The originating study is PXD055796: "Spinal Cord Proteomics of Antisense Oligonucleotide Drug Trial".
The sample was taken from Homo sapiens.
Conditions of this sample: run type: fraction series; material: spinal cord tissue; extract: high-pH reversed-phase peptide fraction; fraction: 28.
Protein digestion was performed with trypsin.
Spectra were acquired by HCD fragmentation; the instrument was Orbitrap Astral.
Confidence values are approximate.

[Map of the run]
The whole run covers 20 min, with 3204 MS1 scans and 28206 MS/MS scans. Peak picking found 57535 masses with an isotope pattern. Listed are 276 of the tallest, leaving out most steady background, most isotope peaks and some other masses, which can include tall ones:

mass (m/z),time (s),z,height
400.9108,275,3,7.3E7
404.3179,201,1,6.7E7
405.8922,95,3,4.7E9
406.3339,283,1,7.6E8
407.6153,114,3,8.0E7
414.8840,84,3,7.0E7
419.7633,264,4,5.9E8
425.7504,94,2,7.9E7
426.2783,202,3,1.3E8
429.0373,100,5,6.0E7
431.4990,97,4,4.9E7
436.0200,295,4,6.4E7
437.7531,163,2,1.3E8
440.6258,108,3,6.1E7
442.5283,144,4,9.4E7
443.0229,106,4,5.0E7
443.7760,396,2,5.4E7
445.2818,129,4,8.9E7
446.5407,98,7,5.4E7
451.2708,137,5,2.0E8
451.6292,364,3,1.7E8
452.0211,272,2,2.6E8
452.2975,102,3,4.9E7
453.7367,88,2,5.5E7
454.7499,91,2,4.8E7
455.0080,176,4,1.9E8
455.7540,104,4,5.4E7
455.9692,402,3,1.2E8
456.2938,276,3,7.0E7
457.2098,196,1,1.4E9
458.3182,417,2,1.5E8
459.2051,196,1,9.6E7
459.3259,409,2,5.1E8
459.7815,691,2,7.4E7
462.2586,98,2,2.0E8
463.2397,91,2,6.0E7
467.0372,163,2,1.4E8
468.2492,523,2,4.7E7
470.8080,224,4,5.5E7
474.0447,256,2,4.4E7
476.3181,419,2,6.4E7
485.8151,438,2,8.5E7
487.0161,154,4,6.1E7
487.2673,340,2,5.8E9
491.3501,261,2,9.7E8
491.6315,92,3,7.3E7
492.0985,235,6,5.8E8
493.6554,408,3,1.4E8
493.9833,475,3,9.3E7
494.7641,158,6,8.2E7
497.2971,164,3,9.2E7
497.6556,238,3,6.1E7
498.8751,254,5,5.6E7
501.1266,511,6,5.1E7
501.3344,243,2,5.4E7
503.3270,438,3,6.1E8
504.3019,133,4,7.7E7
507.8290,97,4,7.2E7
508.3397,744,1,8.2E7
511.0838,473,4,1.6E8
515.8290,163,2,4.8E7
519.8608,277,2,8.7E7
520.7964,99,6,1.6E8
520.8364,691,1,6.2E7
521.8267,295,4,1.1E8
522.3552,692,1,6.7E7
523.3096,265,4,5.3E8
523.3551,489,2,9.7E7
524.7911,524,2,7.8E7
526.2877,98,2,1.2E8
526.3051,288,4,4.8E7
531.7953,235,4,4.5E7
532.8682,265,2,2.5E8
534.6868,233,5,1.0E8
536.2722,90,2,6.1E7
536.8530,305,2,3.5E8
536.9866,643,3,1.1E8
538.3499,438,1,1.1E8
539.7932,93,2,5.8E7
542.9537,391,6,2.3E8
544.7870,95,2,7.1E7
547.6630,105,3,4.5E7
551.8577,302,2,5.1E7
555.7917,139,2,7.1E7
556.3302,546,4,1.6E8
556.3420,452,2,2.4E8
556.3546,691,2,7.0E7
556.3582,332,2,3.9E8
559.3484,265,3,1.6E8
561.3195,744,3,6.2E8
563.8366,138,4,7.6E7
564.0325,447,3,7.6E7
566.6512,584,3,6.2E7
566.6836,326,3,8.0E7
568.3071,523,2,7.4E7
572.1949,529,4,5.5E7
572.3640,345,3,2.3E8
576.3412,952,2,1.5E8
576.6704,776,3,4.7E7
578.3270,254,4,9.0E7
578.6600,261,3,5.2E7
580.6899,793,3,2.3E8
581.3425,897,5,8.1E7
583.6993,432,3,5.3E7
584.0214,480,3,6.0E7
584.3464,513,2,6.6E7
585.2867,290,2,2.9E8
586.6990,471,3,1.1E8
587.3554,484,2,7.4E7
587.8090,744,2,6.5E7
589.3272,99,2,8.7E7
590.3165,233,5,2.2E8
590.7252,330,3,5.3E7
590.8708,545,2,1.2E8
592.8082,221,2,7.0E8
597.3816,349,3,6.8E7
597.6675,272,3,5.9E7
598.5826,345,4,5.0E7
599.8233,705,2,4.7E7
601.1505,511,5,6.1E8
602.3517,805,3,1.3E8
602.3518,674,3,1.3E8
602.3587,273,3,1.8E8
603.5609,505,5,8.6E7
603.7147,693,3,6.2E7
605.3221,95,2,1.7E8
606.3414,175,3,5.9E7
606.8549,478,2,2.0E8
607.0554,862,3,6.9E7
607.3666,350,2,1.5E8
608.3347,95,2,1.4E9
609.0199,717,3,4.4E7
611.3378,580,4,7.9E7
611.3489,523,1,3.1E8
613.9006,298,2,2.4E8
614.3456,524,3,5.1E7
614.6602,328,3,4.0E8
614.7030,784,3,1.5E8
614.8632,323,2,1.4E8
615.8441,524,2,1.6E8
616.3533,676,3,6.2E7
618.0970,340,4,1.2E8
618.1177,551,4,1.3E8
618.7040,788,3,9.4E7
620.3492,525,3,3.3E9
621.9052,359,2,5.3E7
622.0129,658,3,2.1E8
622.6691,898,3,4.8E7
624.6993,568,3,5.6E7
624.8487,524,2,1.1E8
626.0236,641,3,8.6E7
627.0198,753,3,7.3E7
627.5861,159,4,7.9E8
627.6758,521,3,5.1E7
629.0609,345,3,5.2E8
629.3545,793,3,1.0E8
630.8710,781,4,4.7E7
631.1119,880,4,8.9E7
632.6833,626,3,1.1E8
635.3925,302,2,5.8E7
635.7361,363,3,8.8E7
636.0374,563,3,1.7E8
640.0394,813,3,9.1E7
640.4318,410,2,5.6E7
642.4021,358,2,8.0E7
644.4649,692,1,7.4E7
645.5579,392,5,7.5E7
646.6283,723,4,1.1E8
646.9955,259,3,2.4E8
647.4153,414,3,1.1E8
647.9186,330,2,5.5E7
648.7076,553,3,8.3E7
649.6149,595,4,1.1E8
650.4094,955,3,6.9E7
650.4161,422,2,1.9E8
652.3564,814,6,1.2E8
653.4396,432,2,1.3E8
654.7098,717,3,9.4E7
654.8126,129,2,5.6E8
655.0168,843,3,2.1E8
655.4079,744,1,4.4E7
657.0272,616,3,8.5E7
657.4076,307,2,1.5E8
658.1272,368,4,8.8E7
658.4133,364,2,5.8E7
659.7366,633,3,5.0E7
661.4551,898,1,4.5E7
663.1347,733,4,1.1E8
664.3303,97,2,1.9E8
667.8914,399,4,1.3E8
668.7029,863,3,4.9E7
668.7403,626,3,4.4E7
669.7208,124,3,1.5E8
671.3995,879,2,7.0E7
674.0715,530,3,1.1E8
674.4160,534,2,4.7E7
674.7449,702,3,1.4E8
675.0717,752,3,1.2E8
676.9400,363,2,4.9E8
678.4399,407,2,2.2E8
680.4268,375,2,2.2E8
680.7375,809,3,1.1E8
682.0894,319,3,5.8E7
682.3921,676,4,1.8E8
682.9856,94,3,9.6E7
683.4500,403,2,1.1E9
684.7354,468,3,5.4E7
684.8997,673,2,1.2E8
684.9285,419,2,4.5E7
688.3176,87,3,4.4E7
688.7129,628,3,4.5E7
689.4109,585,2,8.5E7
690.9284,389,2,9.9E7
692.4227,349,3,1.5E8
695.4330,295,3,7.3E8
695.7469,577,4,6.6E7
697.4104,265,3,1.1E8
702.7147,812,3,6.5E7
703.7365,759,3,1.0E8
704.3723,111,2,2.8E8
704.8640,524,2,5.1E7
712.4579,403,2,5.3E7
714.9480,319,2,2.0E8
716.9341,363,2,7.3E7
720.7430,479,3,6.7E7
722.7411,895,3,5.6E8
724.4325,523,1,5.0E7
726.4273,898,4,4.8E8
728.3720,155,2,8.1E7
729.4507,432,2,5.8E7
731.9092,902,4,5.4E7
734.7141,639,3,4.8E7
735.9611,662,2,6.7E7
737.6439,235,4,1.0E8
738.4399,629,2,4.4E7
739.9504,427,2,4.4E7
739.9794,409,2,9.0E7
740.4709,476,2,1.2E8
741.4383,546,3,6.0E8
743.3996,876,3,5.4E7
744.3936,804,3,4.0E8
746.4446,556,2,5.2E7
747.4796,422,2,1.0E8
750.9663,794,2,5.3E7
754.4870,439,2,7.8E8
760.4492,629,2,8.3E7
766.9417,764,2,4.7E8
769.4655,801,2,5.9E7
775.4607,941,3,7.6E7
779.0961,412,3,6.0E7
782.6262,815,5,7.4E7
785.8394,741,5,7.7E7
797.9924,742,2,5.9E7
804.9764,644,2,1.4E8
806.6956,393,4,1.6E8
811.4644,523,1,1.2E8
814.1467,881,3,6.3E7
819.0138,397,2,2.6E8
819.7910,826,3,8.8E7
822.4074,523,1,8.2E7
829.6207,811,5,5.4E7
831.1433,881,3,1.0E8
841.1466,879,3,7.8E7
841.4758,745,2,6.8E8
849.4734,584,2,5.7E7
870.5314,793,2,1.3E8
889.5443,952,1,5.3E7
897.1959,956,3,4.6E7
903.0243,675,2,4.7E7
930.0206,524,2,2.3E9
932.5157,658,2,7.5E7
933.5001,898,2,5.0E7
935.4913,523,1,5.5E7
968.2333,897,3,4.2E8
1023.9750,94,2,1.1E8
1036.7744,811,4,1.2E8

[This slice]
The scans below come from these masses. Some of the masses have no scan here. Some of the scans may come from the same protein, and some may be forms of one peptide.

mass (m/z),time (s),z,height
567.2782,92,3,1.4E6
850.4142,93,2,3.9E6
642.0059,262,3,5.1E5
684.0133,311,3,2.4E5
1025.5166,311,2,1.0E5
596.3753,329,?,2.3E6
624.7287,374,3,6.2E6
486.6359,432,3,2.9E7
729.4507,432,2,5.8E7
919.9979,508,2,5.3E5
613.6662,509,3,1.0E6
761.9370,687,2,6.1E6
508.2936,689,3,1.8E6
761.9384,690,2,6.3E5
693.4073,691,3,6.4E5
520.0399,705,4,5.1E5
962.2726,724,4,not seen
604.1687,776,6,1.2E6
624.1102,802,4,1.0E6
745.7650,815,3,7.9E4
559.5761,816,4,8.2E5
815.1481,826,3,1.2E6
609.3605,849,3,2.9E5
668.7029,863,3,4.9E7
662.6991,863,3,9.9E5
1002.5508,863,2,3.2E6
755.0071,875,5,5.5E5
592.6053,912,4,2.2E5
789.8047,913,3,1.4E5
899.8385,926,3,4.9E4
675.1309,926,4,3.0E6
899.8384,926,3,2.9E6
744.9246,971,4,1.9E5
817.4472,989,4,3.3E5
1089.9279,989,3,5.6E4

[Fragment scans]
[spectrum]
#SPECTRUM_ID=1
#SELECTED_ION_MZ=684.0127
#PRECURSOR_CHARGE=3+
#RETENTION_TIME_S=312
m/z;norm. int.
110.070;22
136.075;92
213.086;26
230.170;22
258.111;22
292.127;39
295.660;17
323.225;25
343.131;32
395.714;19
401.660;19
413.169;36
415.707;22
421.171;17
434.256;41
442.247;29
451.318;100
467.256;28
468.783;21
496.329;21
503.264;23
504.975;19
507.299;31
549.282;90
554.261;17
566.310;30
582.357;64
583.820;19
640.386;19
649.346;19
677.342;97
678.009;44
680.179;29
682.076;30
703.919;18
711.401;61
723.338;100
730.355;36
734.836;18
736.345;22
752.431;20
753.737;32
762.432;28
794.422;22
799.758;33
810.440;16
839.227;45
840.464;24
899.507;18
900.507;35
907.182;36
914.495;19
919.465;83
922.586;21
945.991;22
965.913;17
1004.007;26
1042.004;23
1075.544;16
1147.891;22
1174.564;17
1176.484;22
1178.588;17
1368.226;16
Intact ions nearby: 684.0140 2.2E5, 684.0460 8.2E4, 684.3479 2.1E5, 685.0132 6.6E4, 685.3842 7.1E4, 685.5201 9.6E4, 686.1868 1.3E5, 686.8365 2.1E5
Call: (tmtpro)-EDQLEYQEEMK(tmtpro) (very high)
Annotation: y1 +K(tmtpro) 451.318 | y2 +M 582.357 | y3 +E 711.401 | b1 +(tmtpro)-E 434.256 | b2 +D 549.282 | b3 +Q 677.342 | b5 +LE 919.465 | a3 649.346 | prec-H2O^3 678.009 | EYQ internal 421.171 | immonium Y 136.075

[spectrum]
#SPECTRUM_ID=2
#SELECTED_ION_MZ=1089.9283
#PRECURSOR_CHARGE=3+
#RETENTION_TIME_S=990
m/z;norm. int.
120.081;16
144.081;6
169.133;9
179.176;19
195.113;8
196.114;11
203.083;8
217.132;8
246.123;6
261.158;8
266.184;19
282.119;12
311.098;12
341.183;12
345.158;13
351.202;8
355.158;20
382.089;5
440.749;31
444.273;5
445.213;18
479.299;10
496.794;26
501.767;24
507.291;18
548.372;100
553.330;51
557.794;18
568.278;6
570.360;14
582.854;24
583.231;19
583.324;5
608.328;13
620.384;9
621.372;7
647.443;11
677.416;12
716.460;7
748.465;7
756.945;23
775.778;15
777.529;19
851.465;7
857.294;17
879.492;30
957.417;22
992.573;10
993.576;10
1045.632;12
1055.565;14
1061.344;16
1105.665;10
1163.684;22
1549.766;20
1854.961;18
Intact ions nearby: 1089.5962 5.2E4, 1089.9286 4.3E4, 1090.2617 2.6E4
Call: (tmtpro)-LSTAMALIGGPPVVFLDEPTTGMDPK(tmtpro) isolated at M+2 (low)
Annotation: y2 +PK(tmtpro) 548.372 | y5 +GMD 851.465 | b4 677.416 | b6 +MA 879.492 | b7 +L 992.573 | b8 +I 1105.665 | GPPV internal 351.202 | immonium F 120.081 | b7 13C 993.576

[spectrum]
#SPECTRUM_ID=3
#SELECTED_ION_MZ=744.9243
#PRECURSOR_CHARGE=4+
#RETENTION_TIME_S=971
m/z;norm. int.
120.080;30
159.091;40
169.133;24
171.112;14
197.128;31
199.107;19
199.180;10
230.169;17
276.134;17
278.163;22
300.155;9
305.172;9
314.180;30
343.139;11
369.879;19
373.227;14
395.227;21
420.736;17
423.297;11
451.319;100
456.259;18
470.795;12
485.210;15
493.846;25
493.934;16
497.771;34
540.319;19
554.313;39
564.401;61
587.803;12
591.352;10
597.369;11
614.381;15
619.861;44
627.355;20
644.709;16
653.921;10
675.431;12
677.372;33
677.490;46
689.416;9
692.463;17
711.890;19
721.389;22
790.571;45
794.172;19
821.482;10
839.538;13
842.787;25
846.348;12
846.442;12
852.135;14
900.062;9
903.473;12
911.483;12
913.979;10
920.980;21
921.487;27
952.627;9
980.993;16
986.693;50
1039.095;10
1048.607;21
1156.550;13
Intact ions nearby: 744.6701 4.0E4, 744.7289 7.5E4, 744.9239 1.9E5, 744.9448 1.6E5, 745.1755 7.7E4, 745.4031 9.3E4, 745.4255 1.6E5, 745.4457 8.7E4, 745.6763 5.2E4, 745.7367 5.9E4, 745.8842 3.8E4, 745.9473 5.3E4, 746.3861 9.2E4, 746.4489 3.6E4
Call: (tmtpro)-HNAVNATLIDSWVDIAIFQLK(tmtpro) (very high)
Annotation: y1 +K(tmtpro) 451.319 | y2 +L 564.401 | y3 +Q 692.463 | y4 +F 839.538 | y5 +I 952.627 | b3 +(tmtpro)-HNA 627.355 | b3^2 314.180 | b5^2 +VN 420.736 | b6^2 +A 456.259 | b9^2 +TLI 619.861 | b10^2 +D 677.372 | b14^2 920.980 | y3-NH3 675.431 | b3-H2O^2 305.172 | b7-H2O^2 497.771 | b8-H2O^2 554.313 | b11-H2O^2 711.890 | AV internal 171.112 | FQ internal 276.134 | DIA internal 300.155 | immonium F 120.080 | immonium W 159.091 | b14^2 13C 921.487

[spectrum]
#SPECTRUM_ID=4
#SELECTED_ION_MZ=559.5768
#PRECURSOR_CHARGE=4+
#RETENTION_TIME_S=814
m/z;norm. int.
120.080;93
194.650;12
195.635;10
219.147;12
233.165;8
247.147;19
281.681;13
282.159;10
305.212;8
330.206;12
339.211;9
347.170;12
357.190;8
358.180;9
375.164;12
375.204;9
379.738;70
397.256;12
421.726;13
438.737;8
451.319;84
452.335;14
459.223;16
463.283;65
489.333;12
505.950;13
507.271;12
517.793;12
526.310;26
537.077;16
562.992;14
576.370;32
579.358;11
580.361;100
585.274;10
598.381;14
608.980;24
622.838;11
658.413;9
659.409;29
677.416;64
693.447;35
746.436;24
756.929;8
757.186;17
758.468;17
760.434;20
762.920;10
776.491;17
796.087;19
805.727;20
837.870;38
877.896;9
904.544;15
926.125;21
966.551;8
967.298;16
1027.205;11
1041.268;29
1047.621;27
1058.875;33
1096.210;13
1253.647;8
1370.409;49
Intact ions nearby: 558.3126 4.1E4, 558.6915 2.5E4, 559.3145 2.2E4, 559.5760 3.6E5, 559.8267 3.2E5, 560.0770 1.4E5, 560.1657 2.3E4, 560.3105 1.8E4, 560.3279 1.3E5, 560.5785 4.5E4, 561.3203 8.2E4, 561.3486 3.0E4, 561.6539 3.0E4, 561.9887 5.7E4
Call: (tmtpro)-SALTVQFVTGSFIEK(tmtpro) (very high)
Annotation: y1 +K(tmtpro) 451.319 | y2 +E 580.361 | y3 +I 693.447 | b2 +(tmtpro)-SA 463.283 | b3 +L 576.370 | b4 +T 677.416 | b5 +V 776.491 | b6 +Q 904.544 | y2-H2O^2 281.681 | y6-H2O 966.551 | b4-H2O 659.409 | b5-H2O 758.468 | VQF internal 375.204 | immonium F 120.080 | cleaved tag 305.212

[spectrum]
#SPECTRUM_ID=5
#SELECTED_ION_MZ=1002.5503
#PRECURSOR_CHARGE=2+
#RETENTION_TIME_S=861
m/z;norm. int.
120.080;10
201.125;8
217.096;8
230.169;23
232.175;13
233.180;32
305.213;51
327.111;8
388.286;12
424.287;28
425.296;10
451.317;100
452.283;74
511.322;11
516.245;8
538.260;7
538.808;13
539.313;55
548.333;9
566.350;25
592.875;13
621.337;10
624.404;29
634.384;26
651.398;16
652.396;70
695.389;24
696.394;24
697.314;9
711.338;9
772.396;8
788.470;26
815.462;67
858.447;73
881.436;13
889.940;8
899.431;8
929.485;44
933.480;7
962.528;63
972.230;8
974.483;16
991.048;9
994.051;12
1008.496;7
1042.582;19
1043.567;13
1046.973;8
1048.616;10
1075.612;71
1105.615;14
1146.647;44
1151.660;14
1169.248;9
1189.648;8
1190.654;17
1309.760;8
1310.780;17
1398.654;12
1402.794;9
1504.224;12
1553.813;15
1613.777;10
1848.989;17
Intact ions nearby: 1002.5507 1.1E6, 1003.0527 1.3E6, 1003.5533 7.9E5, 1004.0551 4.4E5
Call: (tmtpro)-FSLYFLAYEDK(tmtpro) (very high)
Annotation: y1 +K(tmtpro) 451.317 | y2 +D 566.350 | y3 +E 695.389 | y4 +Y 858.447 | y5 +A 929.485 | y6 +L 1042.582 | y7 +F 1189.648 | b1 +(tmtpro)-F 452.283 | b2 +S 539.313 | b3 +L 652.396 | b4 +Y 815.462 | b5 +F 962.528 | b6 +L 1075.612 | b7 +A 1146.647 | y2-H2O 548.333 | b3-H2O 634.384 | a1 424.287 | a2 511.322 | a3 624.404 | prec-NH3^2 994.051 | SL internal 201.125 | immonium F 120.080 | cleaved tag 305.213

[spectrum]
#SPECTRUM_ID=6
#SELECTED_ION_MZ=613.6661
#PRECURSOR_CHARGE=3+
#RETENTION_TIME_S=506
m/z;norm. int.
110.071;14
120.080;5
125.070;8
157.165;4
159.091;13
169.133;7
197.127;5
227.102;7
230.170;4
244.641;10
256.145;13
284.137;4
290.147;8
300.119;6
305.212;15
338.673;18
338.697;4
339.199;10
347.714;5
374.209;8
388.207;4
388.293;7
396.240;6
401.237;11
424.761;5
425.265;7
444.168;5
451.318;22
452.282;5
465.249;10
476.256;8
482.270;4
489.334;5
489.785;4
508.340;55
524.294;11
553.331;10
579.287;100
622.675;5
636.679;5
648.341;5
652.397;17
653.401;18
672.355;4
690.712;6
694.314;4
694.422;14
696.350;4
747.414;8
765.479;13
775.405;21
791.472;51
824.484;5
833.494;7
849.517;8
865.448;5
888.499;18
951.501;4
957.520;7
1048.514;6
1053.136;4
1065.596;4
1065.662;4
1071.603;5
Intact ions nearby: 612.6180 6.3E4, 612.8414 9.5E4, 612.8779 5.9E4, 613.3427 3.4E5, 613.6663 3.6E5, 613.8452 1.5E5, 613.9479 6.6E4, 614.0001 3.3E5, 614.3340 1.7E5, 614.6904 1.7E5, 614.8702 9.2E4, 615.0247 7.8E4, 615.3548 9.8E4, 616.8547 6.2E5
Call: (tmtpro)-C(cam)NPVLC(cam)PWGK(tmtpro) (very high)
Annotation: y1 +K(tmtpro) 451.318 | y2 +G 508.340 | y3 +W 694.422 | y3^2 347.714 | y4 +P 791.472 | y4^2 396.240 | y5 +C(cam) 951.501 | y5^2 476.256 | b1 +(tmtpro)-C(cam) 465.249 | b2 +N 579.287 | b4 +PV 775.405 | b5 +L 888.499 | b6 +C(cam) 1048.514 | y3-NH3^2 339.199 | a3 648.341 | a4 747.414 | PV-CO internal 169.133 | PV internal 197.127 | PW-CO internal 256.145 | PW internal 284.137 | C(cam)PW internal 444.168 | immonium W 159.091 | cleaved tag 305.212

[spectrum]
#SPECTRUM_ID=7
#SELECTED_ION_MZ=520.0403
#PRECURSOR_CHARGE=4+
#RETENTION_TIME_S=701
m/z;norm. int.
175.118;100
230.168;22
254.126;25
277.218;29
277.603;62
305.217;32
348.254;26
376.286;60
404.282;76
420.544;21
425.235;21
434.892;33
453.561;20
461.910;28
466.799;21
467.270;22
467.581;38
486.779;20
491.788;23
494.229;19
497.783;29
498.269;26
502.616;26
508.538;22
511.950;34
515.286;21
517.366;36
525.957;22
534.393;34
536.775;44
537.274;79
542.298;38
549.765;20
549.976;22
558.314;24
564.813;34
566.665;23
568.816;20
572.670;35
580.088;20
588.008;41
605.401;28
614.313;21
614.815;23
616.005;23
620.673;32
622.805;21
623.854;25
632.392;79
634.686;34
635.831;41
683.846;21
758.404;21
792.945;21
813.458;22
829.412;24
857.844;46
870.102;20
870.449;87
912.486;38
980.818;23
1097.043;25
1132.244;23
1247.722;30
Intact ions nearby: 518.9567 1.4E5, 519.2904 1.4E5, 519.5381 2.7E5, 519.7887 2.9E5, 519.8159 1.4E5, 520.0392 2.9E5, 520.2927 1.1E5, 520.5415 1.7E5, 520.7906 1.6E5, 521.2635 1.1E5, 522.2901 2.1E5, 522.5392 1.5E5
Call: unassigned

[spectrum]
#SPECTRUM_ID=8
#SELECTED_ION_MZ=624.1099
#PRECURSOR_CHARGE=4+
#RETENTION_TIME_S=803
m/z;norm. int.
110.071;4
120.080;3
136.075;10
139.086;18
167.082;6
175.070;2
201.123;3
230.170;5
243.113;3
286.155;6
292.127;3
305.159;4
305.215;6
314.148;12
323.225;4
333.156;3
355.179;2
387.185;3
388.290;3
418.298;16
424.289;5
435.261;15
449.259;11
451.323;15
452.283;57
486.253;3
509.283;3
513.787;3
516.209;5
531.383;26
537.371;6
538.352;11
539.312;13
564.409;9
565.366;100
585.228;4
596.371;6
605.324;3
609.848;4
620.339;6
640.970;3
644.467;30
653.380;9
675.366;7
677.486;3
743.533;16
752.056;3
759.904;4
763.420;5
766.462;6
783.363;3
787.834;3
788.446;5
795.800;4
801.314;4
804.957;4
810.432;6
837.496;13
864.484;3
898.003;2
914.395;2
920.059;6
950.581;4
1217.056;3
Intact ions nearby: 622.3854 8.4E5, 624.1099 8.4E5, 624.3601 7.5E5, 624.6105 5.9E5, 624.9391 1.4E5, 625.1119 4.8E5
Call: (tmtpro)-LLLVMTDQTSHLALDSK(tmtpro) (very high)
Annotation: y1 +K(tmtpro) 451.323 | y2 +S 538.352 | y3 +D 653.380 | y4 +L 766.462 | y5 +A 837.496 | y6 +L 950.581 | y11^2 759.904 | y12^2 +T 810.432 | b1 +(tmtpro)-L 418.298 | b2 +L 531.383 | b3 +L 644.467 | b4 +V 743.533 | b13^2 864.484 | b11-H2O^2 763.420 | ALDS internal 387.185 | immonium H 110.071 | cleaved tag 305.215

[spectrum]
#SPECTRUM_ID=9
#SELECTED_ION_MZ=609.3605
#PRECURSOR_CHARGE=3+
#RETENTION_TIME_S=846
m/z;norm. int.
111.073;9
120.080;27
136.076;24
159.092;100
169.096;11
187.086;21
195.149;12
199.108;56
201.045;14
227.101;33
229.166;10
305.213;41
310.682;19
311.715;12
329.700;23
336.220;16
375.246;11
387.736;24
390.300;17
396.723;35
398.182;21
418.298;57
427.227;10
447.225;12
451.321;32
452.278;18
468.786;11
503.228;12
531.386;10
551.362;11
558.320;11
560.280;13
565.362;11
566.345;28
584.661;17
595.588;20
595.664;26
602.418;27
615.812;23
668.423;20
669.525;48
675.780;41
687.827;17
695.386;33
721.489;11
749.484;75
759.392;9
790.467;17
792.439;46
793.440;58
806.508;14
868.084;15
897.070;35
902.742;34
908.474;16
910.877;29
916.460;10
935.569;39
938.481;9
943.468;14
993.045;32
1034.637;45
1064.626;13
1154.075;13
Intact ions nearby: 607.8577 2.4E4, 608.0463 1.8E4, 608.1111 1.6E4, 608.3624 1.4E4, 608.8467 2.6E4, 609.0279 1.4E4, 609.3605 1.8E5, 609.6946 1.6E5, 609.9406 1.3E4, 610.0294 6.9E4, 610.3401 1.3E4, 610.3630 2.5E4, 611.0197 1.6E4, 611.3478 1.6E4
Call: (tmtpro)-IIAFWVPEDK(tmtpro) (very high)
Annotation: y1 +K(tmtpro) 451.321 | y2 +D 566.345 | y3 +E 695.386 | y4 +P 792.439 | y4^2 396.723 | b1 +(tmtpro)-I 418.298 | b2 +I 531.386 | b3 +A 602.418 | b4 +F 749.484 | b5 +W 935.569 | b6 +V 1034.637 | a1 390.300 | a4 721.489 | immonium F 120.080 | immonium W 159.092 | cleaved tag 305.213

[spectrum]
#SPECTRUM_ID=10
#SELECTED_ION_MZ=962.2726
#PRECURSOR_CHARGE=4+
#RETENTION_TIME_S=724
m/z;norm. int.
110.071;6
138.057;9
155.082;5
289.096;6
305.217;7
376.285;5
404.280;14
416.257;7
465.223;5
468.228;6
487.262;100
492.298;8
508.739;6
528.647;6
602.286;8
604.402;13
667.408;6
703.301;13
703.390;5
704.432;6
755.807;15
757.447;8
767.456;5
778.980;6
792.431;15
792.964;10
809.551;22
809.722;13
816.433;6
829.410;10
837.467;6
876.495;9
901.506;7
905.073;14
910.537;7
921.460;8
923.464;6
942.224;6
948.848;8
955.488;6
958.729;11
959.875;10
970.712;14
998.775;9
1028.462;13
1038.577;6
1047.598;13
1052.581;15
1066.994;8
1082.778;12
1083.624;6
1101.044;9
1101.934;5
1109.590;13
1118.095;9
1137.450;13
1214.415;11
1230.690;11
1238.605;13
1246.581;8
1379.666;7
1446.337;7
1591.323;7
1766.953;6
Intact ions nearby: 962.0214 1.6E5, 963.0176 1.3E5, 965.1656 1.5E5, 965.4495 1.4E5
Call: (tmtpro)-VLSVC(cam)SSNK(tmtpro)PAIVEAGGMQALGLHLTDPSQR isolated at M+2 (low)
Annotation: y4 487.262 | y5 +D 602.286 | y7 +LT 816.433 | b1 +(tmtpro)-V 404.280 | b3 +LS 604.402 | b11^2 876.495 | b14-NH3^2 1038.577 | a1 376.285 | immonium H 110.071

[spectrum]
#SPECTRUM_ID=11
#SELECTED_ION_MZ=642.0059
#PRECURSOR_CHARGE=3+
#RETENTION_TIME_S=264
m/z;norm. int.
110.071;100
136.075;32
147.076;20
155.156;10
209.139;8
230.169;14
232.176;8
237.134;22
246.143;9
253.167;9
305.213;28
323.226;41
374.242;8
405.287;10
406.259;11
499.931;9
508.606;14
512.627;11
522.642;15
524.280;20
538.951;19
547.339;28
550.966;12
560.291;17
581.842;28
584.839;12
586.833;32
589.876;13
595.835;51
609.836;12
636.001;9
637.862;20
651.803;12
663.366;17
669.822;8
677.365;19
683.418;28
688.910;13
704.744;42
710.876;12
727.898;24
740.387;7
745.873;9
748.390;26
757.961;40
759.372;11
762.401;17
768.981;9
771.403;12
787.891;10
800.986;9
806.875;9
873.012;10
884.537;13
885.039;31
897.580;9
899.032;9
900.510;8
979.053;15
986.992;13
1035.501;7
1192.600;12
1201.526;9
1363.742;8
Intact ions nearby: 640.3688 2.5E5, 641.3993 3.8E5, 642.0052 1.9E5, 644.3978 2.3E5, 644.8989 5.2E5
Call: none found

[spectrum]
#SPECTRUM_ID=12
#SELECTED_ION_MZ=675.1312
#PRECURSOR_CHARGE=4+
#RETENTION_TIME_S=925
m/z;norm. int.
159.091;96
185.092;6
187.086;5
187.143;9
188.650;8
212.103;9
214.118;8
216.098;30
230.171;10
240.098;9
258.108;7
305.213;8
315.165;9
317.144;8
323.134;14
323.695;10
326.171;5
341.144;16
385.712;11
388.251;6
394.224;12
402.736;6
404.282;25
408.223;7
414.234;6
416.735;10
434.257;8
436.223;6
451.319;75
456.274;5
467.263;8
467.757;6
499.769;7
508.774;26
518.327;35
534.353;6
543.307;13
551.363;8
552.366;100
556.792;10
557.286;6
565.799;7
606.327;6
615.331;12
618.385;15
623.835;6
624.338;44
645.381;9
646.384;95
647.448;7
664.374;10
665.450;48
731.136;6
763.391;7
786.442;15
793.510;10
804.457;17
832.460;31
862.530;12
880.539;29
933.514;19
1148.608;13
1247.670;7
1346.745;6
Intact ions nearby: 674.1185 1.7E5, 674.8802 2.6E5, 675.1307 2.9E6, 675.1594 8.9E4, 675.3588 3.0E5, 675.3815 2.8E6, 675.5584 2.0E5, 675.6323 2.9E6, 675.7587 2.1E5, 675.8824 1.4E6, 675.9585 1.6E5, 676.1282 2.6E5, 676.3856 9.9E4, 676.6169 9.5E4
Call: (tmtpro)-VNQWTTNVVEQTLSQLTK(tmtpro) (very high)
Annotation: y1 +K(tmtpro) 451.319 | y2 +T 552.366 | y3 +L 665.450 | y4 +Q 793.510 | y5 +S 880.539 | b1 +(tmtpro)-V 404.282 | b2 +N 518.327 | b3 +Q 646.384 | b4 +W 832.460 | b5 +T 933.514 | b7 +TN 1148.608 | b8 +V 1247.670 | b9 +V 1346.745 | y2-H2O 534.353 | y3-H2O 647.448 | y4-H2O^2 388.251 | y5-H2O 862.530 | a3 618.385 | NV internal 214.118 | TN internal 216.098 | EQ-H2O internal 240.098 | EQ internal 258.108 | TNV internal 315.165 | TTN internal 317.144 | TNVV internal 414.234 | immonium W 159.091 | cleaved tag 305.213

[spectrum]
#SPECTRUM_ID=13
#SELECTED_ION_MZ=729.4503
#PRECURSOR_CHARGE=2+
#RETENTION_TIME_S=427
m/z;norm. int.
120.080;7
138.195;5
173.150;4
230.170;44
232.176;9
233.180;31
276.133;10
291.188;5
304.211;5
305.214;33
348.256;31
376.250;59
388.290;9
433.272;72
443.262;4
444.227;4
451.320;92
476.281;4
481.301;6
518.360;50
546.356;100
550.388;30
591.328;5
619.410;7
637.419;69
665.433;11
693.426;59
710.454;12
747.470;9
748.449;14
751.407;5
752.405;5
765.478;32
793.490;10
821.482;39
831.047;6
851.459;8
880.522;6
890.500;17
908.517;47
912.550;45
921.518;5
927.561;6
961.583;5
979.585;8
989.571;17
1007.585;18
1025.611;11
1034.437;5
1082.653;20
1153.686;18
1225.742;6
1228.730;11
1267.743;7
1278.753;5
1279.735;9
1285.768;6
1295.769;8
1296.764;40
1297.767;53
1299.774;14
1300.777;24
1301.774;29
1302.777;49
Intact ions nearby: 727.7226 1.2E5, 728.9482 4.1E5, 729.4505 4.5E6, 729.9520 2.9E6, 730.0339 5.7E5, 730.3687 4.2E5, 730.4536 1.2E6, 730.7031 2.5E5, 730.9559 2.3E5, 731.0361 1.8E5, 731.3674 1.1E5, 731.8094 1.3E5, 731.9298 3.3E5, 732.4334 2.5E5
Call: (tmtpro)-AGIFQSVK(tmtpro) (very high)
Annotation: y1 +K(tmtpro) 451.320 | y2 +V 550.388 | y3 +S 637.419 | y4 +Q 765.478 | y5 +F 912.550 | y7 +GI 1082.653 | b1 +(tmtpro)-A 376.250 | b2 +G 433.272 | b3 +I 546.356 | b4 +F 693.426 | b5 +Q 821.482 | b6 +S 908.517 | b7 +V 1007.585 | y3-H2O 619.410 | y4-H2O 747.470 | y4-NH3 748.449 | b6-H2O 890.500 | b7-H2O 989.571 | a1 348.256 | a3 518.360 | a4 665.433 | a5 793.490 | a6 880.522 | a7 979.585 | FQ internal 276.133 | immonium F 120.080 | cleaved tag 305.214

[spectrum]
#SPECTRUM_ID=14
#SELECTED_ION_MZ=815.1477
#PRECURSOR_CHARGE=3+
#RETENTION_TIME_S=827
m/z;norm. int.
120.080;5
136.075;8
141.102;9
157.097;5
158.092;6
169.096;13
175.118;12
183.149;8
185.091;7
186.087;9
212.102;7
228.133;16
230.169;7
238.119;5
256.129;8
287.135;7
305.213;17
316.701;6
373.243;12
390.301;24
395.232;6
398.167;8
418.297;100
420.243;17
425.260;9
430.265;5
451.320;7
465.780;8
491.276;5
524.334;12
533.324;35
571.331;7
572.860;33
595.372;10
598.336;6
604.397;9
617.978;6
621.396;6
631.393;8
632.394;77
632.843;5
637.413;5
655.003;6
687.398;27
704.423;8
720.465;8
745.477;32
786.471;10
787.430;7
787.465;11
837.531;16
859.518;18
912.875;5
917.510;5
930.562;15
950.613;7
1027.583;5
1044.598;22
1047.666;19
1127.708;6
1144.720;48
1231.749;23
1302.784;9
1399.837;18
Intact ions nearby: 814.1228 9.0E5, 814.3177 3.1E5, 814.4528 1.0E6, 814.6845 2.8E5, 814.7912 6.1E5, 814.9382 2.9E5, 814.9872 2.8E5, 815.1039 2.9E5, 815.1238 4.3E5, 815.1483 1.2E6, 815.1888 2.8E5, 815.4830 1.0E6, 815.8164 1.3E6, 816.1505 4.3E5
Call: (tmtpro)-DIVINANPASPPLSLLVLHR (very high)
Annotation: y1 +R 175.118 | y3 +LH 425.260 | y4 +V 524.334 | y5 +L 637.413 | y7 +SL 837.531 | y8 +L 950.613 | y9 +P 1047.666 | y10 +P 1144.720 | y10^2 572.860 | y11 +S 1231.749 | y12 +A 1302.784 | y13 +P 1399.837 | b1 +(tmtpro)-D 420.243 | b2 +I 533.324 | b3 +V 632.394 | b4 +I 745.477 | b5 +N 859.518 | b6 +A 930.562 | b7 +N 1044.598 | y1-NH3 158.092 | b7-NH3 1027.583 | a3 604.397 | PA-CO internal 141.102 | SP-CO internal 157.097 | PA internal 169.096 | SP internal 185.091 | NA internal 186.087 | NP internal 212.102 | IN internal 228.133 | PAS-H2O internal 238.119 | PAS internal 256.129 | PPLSLL internal 621.396 | cleaved tag 305.213

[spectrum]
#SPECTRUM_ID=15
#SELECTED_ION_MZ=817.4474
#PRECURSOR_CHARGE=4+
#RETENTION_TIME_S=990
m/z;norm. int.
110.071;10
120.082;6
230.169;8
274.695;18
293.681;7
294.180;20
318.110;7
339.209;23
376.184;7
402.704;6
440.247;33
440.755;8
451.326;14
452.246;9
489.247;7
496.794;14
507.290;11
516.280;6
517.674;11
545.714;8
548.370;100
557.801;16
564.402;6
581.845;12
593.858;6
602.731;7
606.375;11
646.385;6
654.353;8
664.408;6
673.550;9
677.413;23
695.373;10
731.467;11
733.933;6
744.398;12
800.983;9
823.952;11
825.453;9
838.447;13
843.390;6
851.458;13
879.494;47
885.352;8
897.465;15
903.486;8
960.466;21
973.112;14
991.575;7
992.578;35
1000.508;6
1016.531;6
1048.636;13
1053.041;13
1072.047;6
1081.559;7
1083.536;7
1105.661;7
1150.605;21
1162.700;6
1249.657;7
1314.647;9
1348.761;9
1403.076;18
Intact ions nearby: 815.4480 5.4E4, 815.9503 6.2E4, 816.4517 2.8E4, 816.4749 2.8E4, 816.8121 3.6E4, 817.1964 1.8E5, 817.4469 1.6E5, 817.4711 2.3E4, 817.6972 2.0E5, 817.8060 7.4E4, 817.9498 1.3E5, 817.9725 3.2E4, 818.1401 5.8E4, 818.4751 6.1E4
Call: (tmtpro)-LSTAMALIGGPPVVFLDEPTTGMDPK(tmtpro) isolated at M+1 (high)
Annotation: y1 +K(tmtpro) 451.326 | y2 +P 548.370 | y2^2 274.695 | y5 +GMD 851.458 | y8 +PTT 1150.605 | b3 +(tmtpro)-LST 606.375 | b4 +A 677.413 | b6 +MA 879.494 | b7 +L 992.578 | b8 +I 1105.661 | b9 +G 1162.700 | y3-NH3 646.385 | y18-H2O^2 1072.047 | PPV internal 294.180 | immonium F 120.082

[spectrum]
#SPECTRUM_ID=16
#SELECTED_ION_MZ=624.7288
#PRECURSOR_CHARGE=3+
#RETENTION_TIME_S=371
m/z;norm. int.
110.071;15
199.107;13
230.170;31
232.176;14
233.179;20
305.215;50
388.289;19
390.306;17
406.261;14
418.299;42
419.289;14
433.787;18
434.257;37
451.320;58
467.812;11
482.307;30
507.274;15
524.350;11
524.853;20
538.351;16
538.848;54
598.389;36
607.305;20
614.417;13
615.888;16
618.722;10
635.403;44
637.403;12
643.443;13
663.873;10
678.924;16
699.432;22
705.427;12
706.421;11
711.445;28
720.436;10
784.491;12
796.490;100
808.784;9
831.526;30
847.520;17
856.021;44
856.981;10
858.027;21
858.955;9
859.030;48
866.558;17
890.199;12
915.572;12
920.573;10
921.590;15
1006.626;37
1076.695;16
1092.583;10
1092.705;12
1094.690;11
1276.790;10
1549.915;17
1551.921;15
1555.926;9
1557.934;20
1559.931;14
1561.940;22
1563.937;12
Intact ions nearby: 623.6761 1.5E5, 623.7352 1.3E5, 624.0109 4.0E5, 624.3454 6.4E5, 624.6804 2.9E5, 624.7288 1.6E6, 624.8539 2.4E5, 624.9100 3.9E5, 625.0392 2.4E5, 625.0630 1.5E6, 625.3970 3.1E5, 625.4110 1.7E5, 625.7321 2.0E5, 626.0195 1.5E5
Call: (tmtpro)-EK(tmtpro)PLPTFK(tmtpro) (very high)
Annotation: y1 +K(tmtpro) 451.320 | y2 +F 598.389 | y3 +T 699.432 | y4 +P 796.490 | y6 +PL 1006.626 | b1 +(tmtpro)-E 434.257 | b2 +K(tmtpro) 866.558 | b2^2 433.787 | b3^2 +P 482.307 | b4 +L 1076.695 | b4^2 538.848 | a1 406.261 | prec-H2O^3 618.722 | K(tmtpro)PL internal 643.443 | cleaved tag 305.215

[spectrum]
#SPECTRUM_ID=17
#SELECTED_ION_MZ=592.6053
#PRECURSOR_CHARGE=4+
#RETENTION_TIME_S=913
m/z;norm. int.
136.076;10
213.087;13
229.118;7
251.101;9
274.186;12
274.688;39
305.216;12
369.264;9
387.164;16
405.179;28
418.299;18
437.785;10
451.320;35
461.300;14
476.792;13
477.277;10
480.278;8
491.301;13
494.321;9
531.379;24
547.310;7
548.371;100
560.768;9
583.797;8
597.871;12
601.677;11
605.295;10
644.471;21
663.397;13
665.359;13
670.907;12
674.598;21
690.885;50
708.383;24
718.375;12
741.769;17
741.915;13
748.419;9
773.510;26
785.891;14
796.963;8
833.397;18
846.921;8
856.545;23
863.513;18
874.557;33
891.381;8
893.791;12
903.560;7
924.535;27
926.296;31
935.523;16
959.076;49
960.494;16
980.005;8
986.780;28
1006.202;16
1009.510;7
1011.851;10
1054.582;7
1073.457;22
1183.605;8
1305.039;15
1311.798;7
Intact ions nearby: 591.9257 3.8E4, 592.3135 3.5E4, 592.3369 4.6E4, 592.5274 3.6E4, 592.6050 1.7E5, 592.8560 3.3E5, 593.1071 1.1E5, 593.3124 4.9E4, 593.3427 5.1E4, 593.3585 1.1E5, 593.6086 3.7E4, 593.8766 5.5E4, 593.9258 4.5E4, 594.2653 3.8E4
Call: (tmtpro)-LLLETLPGYSLSLDPK(tmtpro) (very high)
Annotation: y1 +K(tmtpro) 451.320 | y2 +P 548.371 | y2^2 274.688 | y3 +D 663.397 | y5 +SL 863.513 | y10^2 690.885 | b1 +(tmtpro)-L 418.299 | b2 +L 531.379 | b3 +L 644.471 | b4 +E 773.510 | b5 +T 874.557 | b5-H2O 856.545 | PGYS internal 405.179 | PGYSLS internal 605.295 | immonium Y 136.076 | cleaved tag 305.216

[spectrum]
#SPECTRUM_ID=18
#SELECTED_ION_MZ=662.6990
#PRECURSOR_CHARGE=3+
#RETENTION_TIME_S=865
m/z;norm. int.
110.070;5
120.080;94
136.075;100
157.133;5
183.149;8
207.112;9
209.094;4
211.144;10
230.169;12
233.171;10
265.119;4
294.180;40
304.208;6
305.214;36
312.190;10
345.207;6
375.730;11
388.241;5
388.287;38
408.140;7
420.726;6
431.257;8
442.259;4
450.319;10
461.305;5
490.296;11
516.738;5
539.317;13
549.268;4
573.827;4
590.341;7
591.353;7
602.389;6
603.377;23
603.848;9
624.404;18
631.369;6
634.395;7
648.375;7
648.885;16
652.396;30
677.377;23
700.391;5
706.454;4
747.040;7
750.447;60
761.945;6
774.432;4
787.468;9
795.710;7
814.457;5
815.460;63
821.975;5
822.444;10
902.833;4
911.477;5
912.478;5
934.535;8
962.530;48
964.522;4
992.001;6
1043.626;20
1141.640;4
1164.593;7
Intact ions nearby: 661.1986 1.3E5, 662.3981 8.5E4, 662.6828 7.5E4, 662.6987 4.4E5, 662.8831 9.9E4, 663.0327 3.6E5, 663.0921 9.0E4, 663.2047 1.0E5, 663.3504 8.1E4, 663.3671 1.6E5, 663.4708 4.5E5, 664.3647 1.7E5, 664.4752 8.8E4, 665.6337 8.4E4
Relative to scan 5, this peptide measures about 18.01 Da lighter. Recurring here: that scan's b2, b3, b4 and b5. Moved by the same mass: that scan's y3 to 677.377, y5 to 911.477.
Call: (tmtpro)-FSLYFLAYED(-h2o)K(tmtpro) (low); (tmtpro)-FSLYFLAYE(-h2o)DK(tmtpro) (very low)
Same sequence; the site is what is uncertain.
Annotation for the first candidate: y3 +ED(-h2o)K(tmtpro) 677.377 | y4^2 +Y 420.726 | y5 +A 911.477 | b2 +(tmtpro)-FS 539.317 | b3 +L 652.396 | b4 +Y 815.460 | b5 +F 962.530 | a3 624.404 | a4 787.468 | a5 934.535 | immonium F 120.080 | immonium Y 136.075 | cleaved tag 305.214 | y5 13C 912.478

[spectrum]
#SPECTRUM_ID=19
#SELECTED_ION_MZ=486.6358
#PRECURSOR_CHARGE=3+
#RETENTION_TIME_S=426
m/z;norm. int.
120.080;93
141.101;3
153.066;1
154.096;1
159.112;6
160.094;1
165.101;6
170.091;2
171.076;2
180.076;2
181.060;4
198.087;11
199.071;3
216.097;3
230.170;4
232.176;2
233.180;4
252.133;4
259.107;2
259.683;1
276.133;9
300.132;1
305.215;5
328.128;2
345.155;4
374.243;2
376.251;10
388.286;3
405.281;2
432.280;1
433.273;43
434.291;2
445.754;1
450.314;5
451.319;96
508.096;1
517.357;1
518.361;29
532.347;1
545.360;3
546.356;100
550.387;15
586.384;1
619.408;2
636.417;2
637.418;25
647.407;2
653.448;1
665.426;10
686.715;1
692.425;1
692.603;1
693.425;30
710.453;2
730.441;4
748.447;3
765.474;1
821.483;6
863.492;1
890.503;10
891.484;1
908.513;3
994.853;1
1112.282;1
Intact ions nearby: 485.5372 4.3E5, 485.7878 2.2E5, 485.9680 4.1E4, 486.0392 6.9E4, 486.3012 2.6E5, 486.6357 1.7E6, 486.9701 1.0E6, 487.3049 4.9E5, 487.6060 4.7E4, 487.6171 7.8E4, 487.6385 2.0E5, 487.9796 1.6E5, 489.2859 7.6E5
The same neutral mass as scan 13, at another charge and at about the same time. The peaks in common include that scan's b3, b4, b5, b6, y1, y2, y3 and y4.
Call: (tmtpro)-AGIFQSVK(tmtpro) (very high)
Annotation: y1 +K(tmtpro) 451.319 | y2 +V 550.387 | y3 +S 637.418 | y4 +Q 765.474 | b1 +(tmtpro)-A 376.251 | b2 +G 433.273 | b3 +I 546.356 | b4 +F 693.425 | b5 +Q 821.483 | b6 +S 908.513 | y1-NH3 434.291 | y3-H2O 619.408 | y4-NH3 748.447 | b6-H2O 890.503 | b6-NH3 891.484 | a2 405.281 | a3 518.361 | a4 665.426 | QS-H2O internal 198.087 | QS internal 216.097 | FQ internal 276.133 | immonium F 120.080 | cleaved tag 305.215

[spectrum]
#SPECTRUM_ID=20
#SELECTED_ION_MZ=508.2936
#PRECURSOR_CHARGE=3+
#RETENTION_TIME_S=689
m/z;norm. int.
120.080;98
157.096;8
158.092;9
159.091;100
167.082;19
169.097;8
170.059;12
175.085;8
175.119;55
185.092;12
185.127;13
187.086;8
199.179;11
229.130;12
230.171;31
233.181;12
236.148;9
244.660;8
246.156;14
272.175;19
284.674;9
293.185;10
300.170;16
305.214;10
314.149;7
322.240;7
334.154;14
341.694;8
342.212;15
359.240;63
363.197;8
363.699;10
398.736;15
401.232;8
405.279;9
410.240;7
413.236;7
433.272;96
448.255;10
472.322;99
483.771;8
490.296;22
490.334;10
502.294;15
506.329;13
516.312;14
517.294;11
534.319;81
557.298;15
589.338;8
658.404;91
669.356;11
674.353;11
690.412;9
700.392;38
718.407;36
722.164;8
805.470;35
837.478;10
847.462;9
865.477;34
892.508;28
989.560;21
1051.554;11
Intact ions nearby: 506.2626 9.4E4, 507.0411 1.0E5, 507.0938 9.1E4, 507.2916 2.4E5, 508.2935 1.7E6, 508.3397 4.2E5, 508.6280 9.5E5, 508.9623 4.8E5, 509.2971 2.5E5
Call: (tmtpro)-QTPSFWILAR (very high)
Annotation: y1 +R 175.119 | y2 +A 246.156 | y3 +L 359.240 | y4 +I 472.322 | y5 +W 658.404 | y6 +F 805.470 | y7 +S 892.508 | y8 +P 989.560 | b1 +(tmtpro)-Q 433.272 | b2 +T 534.319 | b4 +PS 718.407 | b5 +F 865.477 | b6 +W 1051.554 | y1-NH3 158.092 | y2-NH3 229.130 | y3-NH3 342.212 | b2-H2O 516.312 | b2-NH3 517.294 | b4-H2O 700.392 | b5-H2O 847.462 | a1 405.279 | a2 506.329 | a4 690.412 | a5 837.478 | prec-H2O^3 502.294 | PS-CO internal 157.096 | PS-H2O internal 167.082 | PS internal 185.092 | LA internal 185.127 | WI-CO internal 272.175 | WI internal 300.170 | FW internal 334.154 | immonium F 120.080 | immonium W 159.091 | cleaved tag 305.214

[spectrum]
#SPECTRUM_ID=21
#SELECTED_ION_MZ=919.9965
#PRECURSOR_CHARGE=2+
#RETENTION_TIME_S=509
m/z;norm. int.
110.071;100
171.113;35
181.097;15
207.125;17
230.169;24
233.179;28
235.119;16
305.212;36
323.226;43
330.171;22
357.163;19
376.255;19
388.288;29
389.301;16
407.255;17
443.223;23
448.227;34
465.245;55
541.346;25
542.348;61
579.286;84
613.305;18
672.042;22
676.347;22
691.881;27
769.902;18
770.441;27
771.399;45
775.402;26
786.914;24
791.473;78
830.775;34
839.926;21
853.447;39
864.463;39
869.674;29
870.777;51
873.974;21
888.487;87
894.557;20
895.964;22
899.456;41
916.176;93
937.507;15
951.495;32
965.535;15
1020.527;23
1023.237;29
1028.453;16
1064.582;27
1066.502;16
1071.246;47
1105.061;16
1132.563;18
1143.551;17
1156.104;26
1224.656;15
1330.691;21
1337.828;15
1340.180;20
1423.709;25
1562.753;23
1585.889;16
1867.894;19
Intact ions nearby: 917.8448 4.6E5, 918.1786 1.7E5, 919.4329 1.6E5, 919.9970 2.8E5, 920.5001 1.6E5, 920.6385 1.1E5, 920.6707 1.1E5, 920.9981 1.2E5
Same neutral mass as scan 6, in a different charge state and at about the same time. Recurring here: that scan's b1, b2, b4, b5, y4 and y5.
Call: (tmtpro)-C(cam)NPVLC(cam)PWGK(tmtpro) (very high)
Annotation: y4 791.473 | y5 +C(cam) 951.495 | y6 +L 1064.582 | b1 +(tmtpro)-C(cam) 465.245 | b2 +N 579.286 | b3 +P 676.347 | b4 +V 775.402 | b5 +L 888.487 | cleaved tag 305.212

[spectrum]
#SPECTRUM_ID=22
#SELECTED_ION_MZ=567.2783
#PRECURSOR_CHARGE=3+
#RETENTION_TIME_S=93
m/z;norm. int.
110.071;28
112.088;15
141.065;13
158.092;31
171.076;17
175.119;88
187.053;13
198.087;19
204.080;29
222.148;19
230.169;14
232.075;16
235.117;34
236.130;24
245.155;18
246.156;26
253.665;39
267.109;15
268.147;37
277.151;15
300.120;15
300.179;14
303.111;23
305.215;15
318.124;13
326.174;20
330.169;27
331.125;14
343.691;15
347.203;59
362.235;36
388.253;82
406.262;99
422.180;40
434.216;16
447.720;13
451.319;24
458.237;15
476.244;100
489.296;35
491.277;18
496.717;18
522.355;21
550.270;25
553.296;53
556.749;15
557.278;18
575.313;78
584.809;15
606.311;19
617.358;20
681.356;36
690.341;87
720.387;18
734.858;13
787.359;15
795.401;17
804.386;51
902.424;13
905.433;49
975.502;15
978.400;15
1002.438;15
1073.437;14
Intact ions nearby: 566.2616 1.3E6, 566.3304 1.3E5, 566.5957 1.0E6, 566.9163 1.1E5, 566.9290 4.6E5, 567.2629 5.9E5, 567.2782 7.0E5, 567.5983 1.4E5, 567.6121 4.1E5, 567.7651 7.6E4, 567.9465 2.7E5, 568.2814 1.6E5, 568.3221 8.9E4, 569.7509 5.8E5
Call: (tmtpro)-TM(ox)QNTNDVETAR (very high)
Annotation: y1 +R 175.119 | y2 +A 246.156 | y3 +T 347.203 | y4 +E 476.244 | y5 +V 575.313 | y6 +D 690.341 | y7 +N 804.386 | y8 +T 905.433 | b1 +(tmtpro)-T 406.262 | b2 +M(ox) 553.296 | b3 +Q 681.356 | b4 +N 795.401 | y1-NH3 158.092 | y4-H2O 458.237 | y7-NH3 787.359 | y9-NH3 1002.438 | b2-CH4SO 489.296 | b3-CH4SO 617.358 | TND internal 331.125 | immonium R-NH3 112.088 | cleaved tag 305.215

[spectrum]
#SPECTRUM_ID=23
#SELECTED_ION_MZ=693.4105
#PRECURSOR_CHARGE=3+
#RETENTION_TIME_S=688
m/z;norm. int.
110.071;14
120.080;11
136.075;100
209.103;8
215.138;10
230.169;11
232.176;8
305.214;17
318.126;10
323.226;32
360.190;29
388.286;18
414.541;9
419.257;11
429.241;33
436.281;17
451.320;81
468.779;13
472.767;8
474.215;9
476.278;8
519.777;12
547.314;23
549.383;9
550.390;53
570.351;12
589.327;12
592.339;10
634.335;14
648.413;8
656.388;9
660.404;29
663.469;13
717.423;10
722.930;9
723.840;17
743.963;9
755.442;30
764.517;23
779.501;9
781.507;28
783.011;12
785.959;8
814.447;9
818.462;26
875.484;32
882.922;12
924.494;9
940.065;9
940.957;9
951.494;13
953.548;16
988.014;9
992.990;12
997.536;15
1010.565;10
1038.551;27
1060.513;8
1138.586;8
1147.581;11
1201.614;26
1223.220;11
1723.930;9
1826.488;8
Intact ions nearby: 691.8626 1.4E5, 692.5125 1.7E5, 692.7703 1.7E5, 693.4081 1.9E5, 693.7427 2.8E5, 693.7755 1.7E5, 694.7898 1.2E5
Call: (tmtpro)-NQLGTGYYLTLVK(tmtpro) (very high)
Annotation: y1 +K(tmtpro) 451.320 | y2 +V 550.390 | y3 +L 663.469 | y4 +T 764.517 | b1 +(tmtpro)-N 419.257 | b2 +Q 547.314 | b3 +L 660.404 | b4 +G 717.423 | b5 +T 818.462 | b6 +G 875.484 | b7 +Y 1038.551 | b8 +Y 1201.614 | LT internal 215.138 | immonium Y 136.075 | cleaved tag 305.214

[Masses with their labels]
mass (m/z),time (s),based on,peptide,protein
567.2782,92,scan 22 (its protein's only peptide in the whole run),(tmtpro)-TM(ox)QNTNDVETAR,CTNNB1 (rests on one peptide)
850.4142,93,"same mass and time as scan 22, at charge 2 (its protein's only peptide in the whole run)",(tmtpro)-TM(ox)QNTNDVETAR,CTNNB1 (rests on one peptide)
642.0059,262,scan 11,unknown,-
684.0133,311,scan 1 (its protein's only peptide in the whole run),(tmtpro)-EDQLEYQEEMK(tmtpro),DOCK9 (rests on one peptide)
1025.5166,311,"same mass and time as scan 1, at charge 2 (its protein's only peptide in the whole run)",(tmtpro)-EDQLEYQEEMK(tmtpro),DOCK9 (rests on one peptide)
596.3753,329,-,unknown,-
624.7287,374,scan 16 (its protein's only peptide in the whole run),(tmtpro)-EK(tmtpro)PLPTFK(tmtpro),PIP5K1A (or a close relative) (rests on one peptide)
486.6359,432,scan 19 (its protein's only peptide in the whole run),(tmtpro)-AGIFQSVK(tmtpro),COX6C (rests on one peptide)
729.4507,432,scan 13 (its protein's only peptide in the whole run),(tmtpro)-AGIFQSVK(tmtpro),COX6C (rests on one peptide)
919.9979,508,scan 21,(tmtpro)-C(cam)NPVLC(cam)PWGK(tmtpro),ESD
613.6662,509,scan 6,(tmtpro)-C(cam)NPVLC(cam)PWGK(tmtpro),ESD
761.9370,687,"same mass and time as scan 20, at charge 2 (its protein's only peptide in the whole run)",(tmtpro)-QTPSFWILAR,NAE1 (rests on one peptide)
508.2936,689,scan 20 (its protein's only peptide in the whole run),(tmtpro)-QTPSFWILAR,NAE1 (rests on one peptide)
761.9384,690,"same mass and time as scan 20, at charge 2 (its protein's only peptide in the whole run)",(tmtpro)-QTPSFWILAR,NAE1 (rests on one peptide)
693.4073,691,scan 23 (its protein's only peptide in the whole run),(tmtpro)-NQLGTGYYLTLVK(tmtpro),ABCA1 (rests on one peptide)
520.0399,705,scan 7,unknown,-
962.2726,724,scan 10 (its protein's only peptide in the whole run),(tmtpro)-VLSVC(cam)SSNK(tmtpro)PAIVEAGGMQALGLHLTDPSQR isolated at M+2 (uncertain),"CTNNB1, if the peptide is right (rests on one peptide)"
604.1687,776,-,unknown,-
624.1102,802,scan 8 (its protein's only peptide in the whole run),(tmtpro)-LLLVMTDQTSHLALDSK(tmtpro),ITGB8 (rests on one peptide)
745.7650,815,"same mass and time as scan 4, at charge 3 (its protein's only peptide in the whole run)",(tmtpro)-SALTVQFVTGSFIEK(tmtpro),RAP2B (rests on one peptide)
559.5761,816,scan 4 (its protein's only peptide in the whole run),(tmtpro)-SALTVQFVTGSFIEK(tmtpro),RAP2B (rests on one peptide)
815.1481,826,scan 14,(tmtpro)-DIVINANPASPPLSLLVLHR,AIMP2
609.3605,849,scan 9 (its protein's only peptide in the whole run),(tmtpro)-IIAFWVPEDK(tmtpro),EIF3B (rests on one peptide)
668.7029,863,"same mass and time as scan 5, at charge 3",(tmtpro)-FSLYFLAYEDK(tmtpro),GLO1
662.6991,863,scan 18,(tmtpro)-FSLYFLAYED(-h2o)K(tmtpro) (site uncertain),GLO1
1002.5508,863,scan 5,(tmtpro)-FSLYFLAYEDK(tmtpro),GLO1
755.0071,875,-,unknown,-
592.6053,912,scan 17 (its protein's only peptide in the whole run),(tmtpro)-LLLETLPGYSLSLDPK(tmtpro),TRAPPC9 (rests on one peptide)
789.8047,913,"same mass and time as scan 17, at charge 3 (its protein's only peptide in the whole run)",(tmtpro)-LLLETLPGYSLSLDPK(tmtpro),TRAPPC9 (rests on one peptide)
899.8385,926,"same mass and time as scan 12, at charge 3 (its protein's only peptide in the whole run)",(tmtpro)-VNQWTTNVVEQTLSQLTK(tmtpro),DYNLT1 (rests on one peptide)
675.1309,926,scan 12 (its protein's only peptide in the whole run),(tmtpro)-VNQWTTNVVEQTLSQLTK(tmtpro),DYNLT1 (rests on one peptide)
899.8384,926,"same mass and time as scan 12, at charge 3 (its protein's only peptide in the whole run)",(tmtpro)-VNQWTTNVVEQTLSQLTK(tmtpro),DYNLT1 (rests on one peptide)
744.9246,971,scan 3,(tmtpro)-HNAVNATLIDSWVDIAIFQLK(tmtpro),AIMP2
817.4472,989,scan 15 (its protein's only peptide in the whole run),(tmtpro)-LSTAMALIGGPPVVFLDEPTTGMDPK(tmtpro) isolated at M+1,ABCA1 (rests on one peptide)
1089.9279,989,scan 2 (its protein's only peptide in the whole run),(tmtpro)-LSTAMALIGGPPVVFLDEPTTGMDPK(tmtpro) isolated at M+2 (uncertain),"ABCA1, if the peptide is right (rests on one peptide)"

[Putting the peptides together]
- Scans 3 and 14: 2 peptides of Aminoacyl tRNA synthase complex-interacting multifunctional protein 2 (AIMP2, Q13155). These scans cover residues 121-140 and 225-245 of its 320 residues.
- Scans 15 and 23: 2 peptides of Phospholipid-transporting ATPase ABCA1 (ABCA1, O95477). These scans cover residues 1120-1132 and 2053-2078 of its 2261 residues. Scan 2 may belong here too.